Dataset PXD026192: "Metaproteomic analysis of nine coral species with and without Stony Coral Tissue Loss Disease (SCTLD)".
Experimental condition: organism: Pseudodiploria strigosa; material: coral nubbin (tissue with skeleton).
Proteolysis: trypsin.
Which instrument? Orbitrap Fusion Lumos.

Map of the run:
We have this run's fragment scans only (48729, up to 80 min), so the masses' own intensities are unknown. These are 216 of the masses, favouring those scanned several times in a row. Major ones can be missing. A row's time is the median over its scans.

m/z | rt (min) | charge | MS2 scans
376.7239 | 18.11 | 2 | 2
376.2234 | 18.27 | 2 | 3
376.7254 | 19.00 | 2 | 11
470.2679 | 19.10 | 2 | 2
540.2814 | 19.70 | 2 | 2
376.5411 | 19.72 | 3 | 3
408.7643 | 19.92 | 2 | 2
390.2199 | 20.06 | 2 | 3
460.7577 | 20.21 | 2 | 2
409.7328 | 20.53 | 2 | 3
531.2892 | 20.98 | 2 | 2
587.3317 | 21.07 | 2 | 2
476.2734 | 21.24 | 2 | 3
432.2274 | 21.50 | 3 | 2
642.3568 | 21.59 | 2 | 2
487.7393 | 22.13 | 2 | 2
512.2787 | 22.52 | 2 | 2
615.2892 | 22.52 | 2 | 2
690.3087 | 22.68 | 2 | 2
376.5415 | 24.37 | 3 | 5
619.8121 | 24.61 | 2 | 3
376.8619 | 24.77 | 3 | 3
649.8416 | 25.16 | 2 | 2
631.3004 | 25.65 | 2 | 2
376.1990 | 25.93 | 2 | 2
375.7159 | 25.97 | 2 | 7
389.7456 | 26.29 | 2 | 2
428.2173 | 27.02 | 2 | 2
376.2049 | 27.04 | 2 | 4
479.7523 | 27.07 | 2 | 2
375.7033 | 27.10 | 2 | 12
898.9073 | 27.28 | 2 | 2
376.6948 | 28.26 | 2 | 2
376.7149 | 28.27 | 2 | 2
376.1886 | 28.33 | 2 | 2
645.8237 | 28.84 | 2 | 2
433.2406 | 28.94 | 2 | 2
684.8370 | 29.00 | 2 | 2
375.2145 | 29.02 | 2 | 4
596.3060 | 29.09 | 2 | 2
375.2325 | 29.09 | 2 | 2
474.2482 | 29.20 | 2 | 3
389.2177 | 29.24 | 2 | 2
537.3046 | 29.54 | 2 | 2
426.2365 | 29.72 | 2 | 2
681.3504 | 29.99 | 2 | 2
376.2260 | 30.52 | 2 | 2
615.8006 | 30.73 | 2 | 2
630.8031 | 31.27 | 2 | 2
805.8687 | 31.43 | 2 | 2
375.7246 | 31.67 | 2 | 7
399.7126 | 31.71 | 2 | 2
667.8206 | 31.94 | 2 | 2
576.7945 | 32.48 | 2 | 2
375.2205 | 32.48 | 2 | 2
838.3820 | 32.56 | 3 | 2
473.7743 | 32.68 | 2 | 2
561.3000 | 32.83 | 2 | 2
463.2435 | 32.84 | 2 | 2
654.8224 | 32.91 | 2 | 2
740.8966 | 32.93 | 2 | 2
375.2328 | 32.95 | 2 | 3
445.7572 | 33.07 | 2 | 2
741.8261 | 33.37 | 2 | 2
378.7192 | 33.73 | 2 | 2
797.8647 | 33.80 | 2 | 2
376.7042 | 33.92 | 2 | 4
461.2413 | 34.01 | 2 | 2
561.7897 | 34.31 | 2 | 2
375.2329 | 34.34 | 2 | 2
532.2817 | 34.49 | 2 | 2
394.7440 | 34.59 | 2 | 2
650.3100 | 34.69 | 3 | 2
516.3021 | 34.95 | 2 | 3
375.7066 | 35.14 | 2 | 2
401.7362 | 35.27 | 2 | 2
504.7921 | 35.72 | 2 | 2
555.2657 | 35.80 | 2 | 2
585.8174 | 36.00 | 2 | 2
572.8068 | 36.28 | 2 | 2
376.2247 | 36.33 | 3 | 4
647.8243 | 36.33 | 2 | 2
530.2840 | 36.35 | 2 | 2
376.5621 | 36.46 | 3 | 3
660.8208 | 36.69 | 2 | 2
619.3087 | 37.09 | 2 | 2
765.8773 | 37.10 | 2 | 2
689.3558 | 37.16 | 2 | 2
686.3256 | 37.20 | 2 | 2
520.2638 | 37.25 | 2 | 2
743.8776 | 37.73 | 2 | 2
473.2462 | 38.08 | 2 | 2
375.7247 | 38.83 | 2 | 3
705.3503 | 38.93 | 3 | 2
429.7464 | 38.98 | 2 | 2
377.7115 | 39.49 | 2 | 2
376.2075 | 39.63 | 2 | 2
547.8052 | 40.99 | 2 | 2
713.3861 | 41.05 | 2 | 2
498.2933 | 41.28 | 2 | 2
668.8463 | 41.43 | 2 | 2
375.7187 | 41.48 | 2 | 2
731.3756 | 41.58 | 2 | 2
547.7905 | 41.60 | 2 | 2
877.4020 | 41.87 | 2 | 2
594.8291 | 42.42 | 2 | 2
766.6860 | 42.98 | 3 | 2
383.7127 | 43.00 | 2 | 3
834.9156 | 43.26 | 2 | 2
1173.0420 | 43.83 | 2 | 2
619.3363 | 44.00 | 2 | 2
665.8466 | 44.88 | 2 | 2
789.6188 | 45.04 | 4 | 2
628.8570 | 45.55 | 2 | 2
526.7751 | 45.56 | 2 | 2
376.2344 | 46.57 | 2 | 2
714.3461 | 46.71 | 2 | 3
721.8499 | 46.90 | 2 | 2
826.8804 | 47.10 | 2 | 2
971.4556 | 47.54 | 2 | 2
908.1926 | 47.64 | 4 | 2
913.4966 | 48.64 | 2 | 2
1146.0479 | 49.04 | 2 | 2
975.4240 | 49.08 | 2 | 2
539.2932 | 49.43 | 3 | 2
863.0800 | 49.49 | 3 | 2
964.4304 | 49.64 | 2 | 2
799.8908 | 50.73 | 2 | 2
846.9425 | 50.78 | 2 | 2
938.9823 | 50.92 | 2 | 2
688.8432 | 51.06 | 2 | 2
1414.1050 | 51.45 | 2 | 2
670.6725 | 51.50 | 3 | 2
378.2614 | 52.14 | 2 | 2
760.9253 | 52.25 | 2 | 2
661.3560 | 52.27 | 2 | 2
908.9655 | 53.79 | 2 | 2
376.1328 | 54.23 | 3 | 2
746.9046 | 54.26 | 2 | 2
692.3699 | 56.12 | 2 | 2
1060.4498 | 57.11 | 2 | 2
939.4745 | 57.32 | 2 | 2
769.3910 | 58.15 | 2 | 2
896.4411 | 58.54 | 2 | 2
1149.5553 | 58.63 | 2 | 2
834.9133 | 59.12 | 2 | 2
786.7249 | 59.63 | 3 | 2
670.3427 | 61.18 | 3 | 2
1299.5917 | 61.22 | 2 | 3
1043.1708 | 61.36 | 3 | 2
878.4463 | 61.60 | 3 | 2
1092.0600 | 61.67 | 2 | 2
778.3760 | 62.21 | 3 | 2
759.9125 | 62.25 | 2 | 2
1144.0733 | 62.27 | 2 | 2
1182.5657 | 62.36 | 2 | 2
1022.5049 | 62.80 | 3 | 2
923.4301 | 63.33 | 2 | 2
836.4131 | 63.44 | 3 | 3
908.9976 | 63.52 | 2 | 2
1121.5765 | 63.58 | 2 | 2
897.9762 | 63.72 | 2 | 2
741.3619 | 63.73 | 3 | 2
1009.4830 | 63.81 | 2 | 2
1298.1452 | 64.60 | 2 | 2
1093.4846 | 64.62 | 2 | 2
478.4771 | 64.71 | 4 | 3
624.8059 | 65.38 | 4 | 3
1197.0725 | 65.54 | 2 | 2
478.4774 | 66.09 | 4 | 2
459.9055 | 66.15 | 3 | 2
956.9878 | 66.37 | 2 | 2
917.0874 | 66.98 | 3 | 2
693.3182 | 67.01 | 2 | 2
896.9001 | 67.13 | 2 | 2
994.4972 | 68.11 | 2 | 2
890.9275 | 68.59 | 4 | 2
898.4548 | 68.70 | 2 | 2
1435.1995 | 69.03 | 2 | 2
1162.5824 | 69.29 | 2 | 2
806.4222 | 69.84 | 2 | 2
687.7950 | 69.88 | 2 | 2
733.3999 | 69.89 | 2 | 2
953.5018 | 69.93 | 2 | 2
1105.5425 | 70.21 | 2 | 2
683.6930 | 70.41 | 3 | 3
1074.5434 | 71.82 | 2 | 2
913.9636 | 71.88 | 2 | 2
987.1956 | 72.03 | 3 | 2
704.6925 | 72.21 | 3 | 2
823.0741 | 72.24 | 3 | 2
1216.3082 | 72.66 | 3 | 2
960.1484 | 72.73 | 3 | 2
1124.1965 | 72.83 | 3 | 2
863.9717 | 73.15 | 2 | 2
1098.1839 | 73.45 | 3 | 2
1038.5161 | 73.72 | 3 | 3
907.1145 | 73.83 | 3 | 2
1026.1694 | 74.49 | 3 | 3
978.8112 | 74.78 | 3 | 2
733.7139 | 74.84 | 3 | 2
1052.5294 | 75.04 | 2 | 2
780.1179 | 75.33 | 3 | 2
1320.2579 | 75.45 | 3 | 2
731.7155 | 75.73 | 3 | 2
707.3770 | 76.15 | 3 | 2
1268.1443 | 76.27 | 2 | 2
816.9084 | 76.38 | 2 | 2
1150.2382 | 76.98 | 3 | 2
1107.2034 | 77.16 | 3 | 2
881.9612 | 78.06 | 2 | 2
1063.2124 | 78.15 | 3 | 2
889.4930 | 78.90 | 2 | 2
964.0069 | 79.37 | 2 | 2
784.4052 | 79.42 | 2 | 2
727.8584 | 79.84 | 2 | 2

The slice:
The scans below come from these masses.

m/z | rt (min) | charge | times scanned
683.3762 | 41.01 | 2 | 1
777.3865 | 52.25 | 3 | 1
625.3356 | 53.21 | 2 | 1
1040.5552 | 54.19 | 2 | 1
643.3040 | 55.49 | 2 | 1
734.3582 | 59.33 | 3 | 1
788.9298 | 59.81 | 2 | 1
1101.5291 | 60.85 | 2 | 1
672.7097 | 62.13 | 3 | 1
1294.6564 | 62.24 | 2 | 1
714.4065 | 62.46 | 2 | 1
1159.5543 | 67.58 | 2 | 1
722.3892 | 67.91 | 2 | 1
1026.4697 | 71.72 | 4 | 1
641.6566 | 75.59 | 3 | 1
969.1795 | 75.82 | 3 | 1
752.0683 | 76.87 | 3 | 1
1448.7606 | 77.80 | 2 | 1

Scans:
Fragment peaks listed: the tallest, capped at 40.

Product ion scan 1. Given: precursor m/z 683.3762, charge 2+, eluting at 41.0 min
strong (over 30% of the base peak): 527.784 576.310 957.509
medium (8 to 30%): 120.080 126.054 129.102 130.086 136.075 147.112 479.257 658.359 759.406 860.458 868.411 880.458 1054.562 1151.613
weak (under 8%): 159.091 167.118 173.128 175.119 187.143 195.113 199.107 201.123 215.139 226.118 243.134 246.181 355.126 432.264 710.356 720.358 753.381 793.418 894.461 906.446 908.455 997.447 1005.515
Rank 1: LTPPPTTPEWVK
Confidence in the match: confident, 99%
Matched peaks:
527.784  y9++
576.310  y10++
957.509  y8
1054.562  y9
479.257  y8++
129.102  y1-H2O
147.112  y1
1151.613  y10
658.359  y5
130.086  y1-NH3
860.458  y7
759.406  y6
195.113  internal PP
159.091  immonium W
187.143  a2
215.139  b2
246.181  y2
167.118  internal PP-CO
432.264  y3
199.107  internal TP

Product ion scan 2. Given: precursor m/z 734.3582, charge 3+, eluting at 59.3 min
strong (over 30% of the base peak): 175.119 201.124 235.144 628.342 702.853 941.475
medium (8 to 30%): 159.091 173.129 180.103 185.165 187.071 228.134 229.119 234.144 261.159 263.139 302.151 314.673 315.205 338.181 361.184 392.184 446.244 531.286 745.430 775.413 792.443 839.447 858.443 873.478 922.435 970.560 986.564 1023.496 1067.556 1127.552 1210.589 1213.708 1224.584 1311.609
Rank 1: DLYANSVLSGGTTMYPGIADR
Confidence in the match: fairly confident, 90%
Matched peaks:
628.342  y6
201.124  a2
175.119  y1
229.119  b2
531.286  y5
361.184  y3
314.673  y6++
392.184  b3
858.443  b8-H2O
922.435  y8
1023.496  y9

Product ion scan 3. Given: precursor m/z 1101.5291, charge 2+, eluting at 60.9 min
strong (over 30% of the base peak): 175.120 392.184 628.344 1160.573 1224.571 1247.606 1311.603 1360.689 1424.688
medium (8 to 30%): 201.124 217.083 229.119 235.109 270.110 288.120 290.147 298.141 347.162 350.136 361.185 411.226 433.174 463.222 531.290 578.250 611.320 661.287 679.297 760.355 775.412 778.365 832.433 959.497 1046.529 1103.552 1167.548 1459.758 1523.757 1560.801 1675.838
Rank 1: DLYAN[Deamidated]SLVSGGTTMYPGIADR
Confidence in the match: leaning, 70%
Matched peaks:
628.344  y6
1424.688  y14
175.120  y1
392.184  b3
229.119  b2
361.185  y3
201.124  a2
350.136  internal YAN[Deamidated]
463.222  b4
760.355  b7-H2O
611.320  y6-NH3
290.147  y2
578.250  b5
531.290  y5
778.365  b7

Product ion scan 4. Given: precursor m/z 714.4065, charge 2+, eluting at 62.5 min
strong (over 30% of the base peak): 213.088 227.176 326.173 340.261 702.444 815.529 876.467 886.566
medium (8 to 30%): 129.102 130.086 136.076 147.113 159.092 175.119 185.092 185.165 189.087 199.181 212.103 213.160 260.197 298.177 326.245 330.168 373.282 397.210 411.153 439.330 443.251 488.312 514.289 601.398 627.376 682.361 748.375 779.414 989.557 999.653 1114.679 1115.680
Rank 1: ESPEVALTLDILK
Confidence in the match: confident, 99%
Matched peaks:
886.566  y8
702.444  y6
815.529  y7
326.173  internal PEV
129.102  y1-H2O
1115.680  y10 iso1
1114.679  y10
147.113  y1
260.197  y2
373.282  y3
397.210  internal PEVA
189.087  a2
601.398  y5
443.251  internal LTLD
330.168  internal TLD
488.312  y4
130.086  y1-NH3

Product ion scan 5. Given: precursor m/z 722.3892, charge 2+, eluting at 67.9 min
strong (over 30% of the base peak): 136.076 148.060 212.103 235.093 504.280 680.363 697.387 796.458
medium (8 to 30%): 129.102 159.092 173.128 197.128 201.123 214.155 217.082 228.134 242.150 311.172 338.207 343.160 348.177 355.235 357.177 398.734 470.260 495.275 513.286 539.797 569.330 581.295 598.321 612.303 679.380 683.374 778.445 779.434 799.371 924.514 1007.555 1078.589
Rank 1: QLIDQVVQTALSE
Confidence in the match: confident, 99%
Matched peaks:
235.093  y2
697.387  b6
796.458  b7
148.060  y1
680.363  b6-NH3
679.380  b6-H2O
201.123  internal LS
242.150  b2
1007.555  b9-H2O
778.445  b7-H2O
217.082  y2-H2O
214.155  a2
598.321  b5
470.260  b4
173.128  internal LS-CO
779.434  b7-NH3
228.134  internal QV
343.160  internal DQV
581.295  b5-NH3
357.177  internal IDQ
338.207  b3-NH3
1078.589  b10-H2O
924.514  b8
348.177  y3
355.235  b3

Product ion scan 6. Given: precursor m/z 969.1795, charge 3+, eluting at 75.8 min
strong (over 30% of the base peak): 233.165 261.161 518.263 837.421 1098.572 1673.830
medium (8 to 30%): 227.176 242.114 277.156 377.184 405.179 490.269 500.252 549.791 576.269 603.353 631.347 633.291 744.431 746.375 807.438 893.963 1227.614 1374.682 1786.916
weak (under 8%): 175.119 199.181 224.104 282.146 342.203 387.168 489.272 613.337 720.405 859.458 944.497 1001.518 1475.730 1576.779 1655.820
Rank 1: no peptide assigned

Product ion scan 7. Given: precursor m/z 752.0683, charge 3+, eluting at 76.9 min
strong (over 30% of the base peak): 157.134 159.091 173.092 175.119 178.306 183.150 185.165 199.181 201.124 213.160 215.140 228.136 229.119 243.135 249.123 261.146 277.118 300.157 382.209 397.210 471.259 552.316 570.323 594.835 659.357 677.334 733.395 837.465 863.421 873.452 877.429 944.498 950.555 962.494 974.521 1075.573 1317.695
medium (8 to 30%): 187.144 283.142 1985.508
Rank 1: VGATAAVYSAAILEYLTAEVLE
Confidence in the match: fairly confident, 90%
Matched peaks:
962.494  b11
261.146  y2
570.323  b7
1075.573  b12
243.135  y2-H2O
1317.695  b14
300.157  internal AEV
471.259  b6
382.209  b5-H2O
228.136  b3
944.498  b11-H2O
873.452  b10-H2O
552.316  b7-H2O
733.395  b8

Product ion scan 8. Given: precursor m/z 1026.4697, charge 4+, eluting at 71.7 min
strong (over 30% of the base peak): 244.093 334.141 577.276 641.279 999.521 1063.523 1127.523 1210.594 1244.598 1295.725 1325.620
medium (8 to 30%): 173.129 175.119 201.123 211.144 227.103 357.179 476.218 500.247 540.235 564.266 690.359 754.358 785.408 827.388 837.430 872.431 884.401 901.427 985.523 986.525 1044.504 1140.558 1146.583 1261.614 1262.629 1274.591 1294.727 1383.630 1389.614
Rank 1: SLGQNPTEAELQGM[Oxidation]VNEIDKDGNGTVDFPEFLTM[Oxidation]MSR
Confidence in the match: tentative, 45%
Alternatives: SLGQNPTEAELQGM[Oxidation]VNEIDKDGNGTVDFPEFLTMM[Oxidation]SR - tentative, 40%
Matched peaks for the first candidate:
1063.523  y9-CH4SO
1127.523  y9
641.279  y5
1325.620  y11-CH4SO
577.276  y5-CH4SO
1210.594  y10-CH4SO
1389.614  y11
564.266  y9++
827.388  b8
884.401  y7-NH3
754.358  y6
175.119  y1
500.247  b5
837.430  y7-CH4SO
901.427  y7
201.123  b2
357.179  internal NEI
1274.591  y10
173.129  a2
1140.558  b11
690.359  y6-CH4SO

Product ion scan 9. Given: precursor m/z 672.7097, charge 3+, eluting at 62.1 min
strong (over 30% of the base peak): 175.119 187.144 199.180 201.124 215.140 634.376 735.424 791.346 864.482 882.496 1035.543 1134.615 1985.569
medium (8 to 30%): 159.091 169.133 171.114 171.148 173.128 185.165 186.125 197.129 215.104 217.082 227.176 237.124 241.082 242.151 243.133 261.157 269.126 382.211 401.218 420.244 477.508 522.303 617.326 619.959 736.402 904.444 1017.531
Rank 1: no peptide assigned

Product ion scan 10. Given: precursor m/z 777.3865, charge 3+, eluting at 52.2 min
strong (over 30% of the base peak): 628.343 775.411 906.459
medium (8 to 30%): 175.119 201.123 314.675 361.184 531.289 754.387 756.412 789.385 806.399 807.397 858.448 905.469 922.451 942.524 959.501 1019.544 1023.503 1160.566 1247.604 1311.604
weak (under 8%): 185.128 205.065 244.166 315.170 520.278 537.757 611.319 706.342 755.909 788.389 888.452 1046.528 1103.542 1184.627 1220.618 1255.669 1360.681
Against scan 2, this peptide measures about 129.08 Da heavier. The peaks in common include scan 2's y1, y3, y5, y6, y6++, y8 and y9.
Rank 1: KDLYAN[Deamidated]SVLSGGTTMYPGIADR
Confidence in the match: fairly confident, 90%
Matched peaks:
628.343  y6
175.119  y1
922.451  y8
361.184  y3
531.289  y5
314.675  y6++
201.123  internal LS
1023.503  y9
706.342  b6
520.278  b4
611.319  y6-NH3
185.128  internal IA

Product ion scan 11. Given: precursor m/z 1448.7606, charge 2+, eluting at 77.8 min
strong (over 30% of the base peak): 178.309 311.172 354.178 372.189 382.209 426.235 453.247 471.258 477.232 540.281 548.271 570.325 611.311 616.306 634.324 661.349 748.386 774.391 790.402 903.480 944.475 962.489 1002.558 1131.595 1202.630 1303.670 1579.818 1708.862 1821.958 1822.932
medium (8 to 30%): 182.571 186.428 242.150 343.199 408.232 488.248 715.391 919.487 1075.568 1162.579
Compared with scan 7, the neutral mass is about 642.32 Da heavier. The peaks in common include that scan's b6, b7, b11 and b12. Shifted by that mass: that scan's y2 to 903.480 (y9 here).
Rank 1: VGATAAVYSAAILEYLTAEVLELAGN[Deamidated]ASK
Confidence in the match: fairly confident, 90%
Matched peaks:
471.258  b6
1821.958  y17
1303.670  y13
661.349  y7
548.271  y6
903.480  y9
1202.630  y12
453.247  b6-H2O
1708.862  y16
790.402  y8
477.232  y5
1131.595  y11
1002.558  y10
1579.818  y15
962.489  b11
382.209  b5-H2O
570.325  b7
944.475  b11-H2O
311.172  b4-H2O
1075.568  b12
343.199  internal TAAV
715.391  b8-H2O
242.150  internal AAV

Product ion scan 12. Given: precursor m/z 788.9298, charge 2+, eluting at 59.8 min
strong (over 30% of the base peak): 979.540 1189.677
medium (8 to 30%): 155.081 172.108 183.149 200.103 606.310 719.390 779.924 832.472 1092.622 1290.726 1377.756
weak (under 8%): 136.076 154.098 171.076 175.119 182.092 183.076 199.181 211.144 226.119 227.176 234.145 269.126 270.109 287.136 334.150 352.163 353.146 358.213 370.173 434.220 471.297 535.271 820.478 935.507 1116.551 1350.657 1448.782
Rank 1: AGGTTMIIDFVLPNK
Confidence in the match: fairly confident, 85%
Matched peaks:
1189.677  y10
832.472  y7
779.924  p-H2O++
1290.726  y11
183.149  internal LP-CO
199.181  internal II-CO
269.126  b4-H2O
370.173  b5-H2O
211.144  internal LP
358.213  y3
287.136  b4
1448.782  y13
471.297  y4
227.176  internal II

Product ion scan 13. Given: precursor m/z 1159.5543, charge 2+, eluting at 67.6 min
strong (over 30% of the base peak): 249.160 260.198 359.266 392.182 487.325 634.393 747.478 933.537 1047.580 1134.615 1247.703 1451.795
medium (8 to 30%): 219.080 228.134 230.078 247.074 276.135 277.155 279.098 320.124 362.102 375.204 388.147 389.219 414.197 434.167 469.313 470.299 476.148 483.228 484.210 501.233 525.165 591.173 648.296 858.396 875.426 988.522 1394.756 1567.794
Rank 1: IYDMDNDGFISNGELFQVLK
Confidence in the match: confident, 99%
Matched peaks:
1134.615  y10
392.182  b3
249.160  a2
1247.703  y11
634.393  y5
487.325  y4
933.537  y8
260.198  y2
1451.795  y13
1047.580  y9
359.266  y3
747.478  y6
276.135  internal FQ
247.074  internal DM
279.098  internal YD
375.204  internal FQV
277.155  b2
219.080  internal DM-CO
470.299  y4-NH3
525.165  internal YDMD
389.219  internal LFQ
362.102  internal DMD
476.148  internal DMDN
320.124  internal DGF
230.078  internal DN
469.313  y4-H2O
414.197  internal NGEL
388.147  internal SNGE
228.134  internal QV
434.167  internal NDGF

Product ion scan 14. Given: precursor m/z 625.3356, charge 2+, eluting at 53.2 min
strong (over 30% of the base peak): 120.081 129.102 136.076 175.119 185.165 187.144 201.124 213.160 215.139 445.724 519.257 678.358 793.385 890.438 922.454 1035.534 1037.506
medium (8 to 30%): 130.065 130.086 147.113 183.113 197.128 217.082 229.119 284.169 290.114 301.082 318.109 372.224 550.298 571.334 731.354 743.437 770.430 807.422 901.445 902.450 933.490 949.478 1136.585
Rank 1: LTIDDGIFEVK
Confidence in the match: confident, 99%
Matched peaks:
120.081  immonium F
922.454  y8
187.144  a2
1035.534  y9
129.102  y1-H2O
215.139  b2
147.113  y1
1136.585  y10
807.422  y7
197.128  b2-H2O
130.086  y1-NH3

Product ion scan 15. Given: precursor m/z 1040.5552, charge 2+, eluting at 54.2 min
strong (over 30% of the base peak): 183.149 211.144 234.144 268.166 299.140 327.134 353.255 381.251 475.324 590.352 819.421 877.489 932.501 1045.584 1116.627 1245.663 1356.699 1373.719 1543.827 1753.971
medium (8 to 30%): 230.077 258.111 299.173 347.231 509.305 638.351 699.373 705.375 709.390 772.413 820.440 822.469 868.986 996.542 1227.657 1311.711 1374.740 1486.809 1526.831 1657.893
Rank 1: VSGSELVQKFIGEGSRMVR with an M+1 precursor
Confidence in the match: doubtful, 35%
Alternatives: VSGSELVQKFIGEGARM[Oxidation]VR with an M+1 precursor - doubtful, 15%
Matched peaks for the first candidate:
1245.663  b12
1356.699  b13-H2O
705.375  y6
1227.657  b12-H2O
1374.740  b13

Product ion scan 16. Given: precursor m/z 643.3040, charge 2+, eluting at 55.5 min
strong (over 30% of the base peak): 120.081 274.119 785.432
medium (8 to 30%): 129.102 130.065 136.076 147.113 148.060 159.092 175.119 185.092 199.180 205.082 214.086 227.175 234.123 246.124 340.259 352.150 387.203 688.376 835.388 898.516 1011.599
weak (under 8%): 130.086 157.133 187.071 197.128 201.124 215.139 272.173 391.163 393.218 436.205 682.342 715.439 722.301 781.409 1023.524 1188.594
Rank 1: SPASDTYIVFGE
Confidence in the match: fairly confident, 95%
Matched peaks:
120.081  immonium F
136.076  immonium Y
205.082  y2
148.060  y1
835.388  b8
352.150  y3
185.092  b2
722.301  b7
187.071  y2-H2O

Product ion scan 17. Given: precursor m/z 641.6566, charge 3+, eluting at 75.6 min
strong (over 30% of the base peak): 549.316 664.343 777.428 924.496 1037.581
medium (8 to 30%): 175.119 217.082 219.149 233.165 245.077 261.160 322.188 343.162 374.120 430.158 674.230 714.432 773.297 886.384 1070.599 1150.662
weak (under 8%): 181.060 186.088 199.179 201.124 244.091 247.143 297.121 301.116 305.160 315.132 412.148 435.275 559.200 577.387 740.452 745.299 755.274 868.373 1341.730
Rank 1: DQEGQ[Deamidated]DVLLFIDNIFR
Confidence in the match: tentative, 50%
Alternatives: DQ[Deamidated]EGQDVLLFIDNIFR - tentative, 45%
Matched peaks for the first candidate:
924.496  y7
664.343  y5
777.428  y6
549.316  y4
1037.581  y8
217.082  internal Q[Deamidated]D-CO
674.230  b6
233.165  internal LF-CO
773.297  b7
245.077  internal Q[Deamidated]D
1150.662  y9
175.119  y1
886.384  b8
322.188  y2
343.162  internal IDN
261.160  internal LF
430.158  b4
412.148  b4-H2O
868.373  b8-H2O
297.121  internal QEG-H2O
305.160  y2-NH3
315.132  internal QEG
559.200  b5
435.275  y3
745.299  a7
244.091  b2

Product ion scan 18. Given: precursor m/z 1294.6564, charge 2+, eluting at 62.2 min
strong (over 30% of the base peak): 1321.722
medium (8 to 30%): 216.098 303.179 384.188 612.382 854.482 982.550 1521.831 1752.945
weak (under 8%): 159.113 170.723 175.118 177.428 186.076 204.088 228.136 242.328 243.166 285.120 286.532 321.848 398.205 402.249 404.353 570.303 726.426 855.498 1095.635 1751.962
Rank 1: SGSLSVEEFMSLPELQQNPLVQR
Confidence in the match: fairly confident, 90%
Matched peaks:
1321.722  y11
612.382  y5
982.550  y8
1521.831  y13
303.179  y2
854.482  y7
1095.635  y9
726.426  y6
175.118  y1
402.249  y3
228.136  internal VQ

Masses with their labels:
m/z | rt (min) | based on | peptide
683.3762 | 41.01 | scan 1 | LTPPPTTPEWVK
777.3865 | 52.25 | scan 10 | KDLYAN[Deamidated]SVLSGGTTMYPGIADR
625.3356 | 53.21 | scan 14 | LTIDDGIFEVK
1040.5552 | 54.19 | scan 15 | VSGSELVQKFIGEGSRMVR with an M+1 precursor (only a guess)
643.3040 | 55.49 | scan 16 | SPASDTYIVFGE
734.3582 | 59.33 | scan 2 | DLYANSVLSGGTTMYPGIADR
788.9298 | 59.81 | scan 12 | AGGTTMIIDFVLPNK
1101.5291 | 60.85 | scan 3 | DLYAN[Deamidated]SLVSGGTTMYPGIADR (uncertain)
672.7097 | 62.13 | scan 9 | unlabelled
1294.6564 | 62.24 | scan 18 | SGSLSVEEFMSLPELQQNPLVQR
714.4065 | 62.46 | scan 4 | ESPEVALTLDILK
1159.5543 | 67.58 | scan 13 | IYDMDNDGFISNGELFQVLK
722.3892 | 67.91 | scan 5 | QLIDQVVQTALSE
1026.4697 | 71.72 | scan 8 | SLGQNPTEAELQGM[Oxidation]VNEIDKDGNGTVDFPEFLTM[Oxidation]MSR (site uncertain)
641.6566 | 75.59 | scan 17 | DQEGQ[Deamidated]DVLLFIDNIFR (site uncertain)
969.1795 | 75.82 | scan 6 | unlabelled
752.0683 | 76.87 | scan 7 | VGATAAVYSAAILEYLTAEVLE
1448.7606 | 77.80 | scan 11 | VGATAAVYSAAILEYLTAEVLELAGN[Deamidated]ASK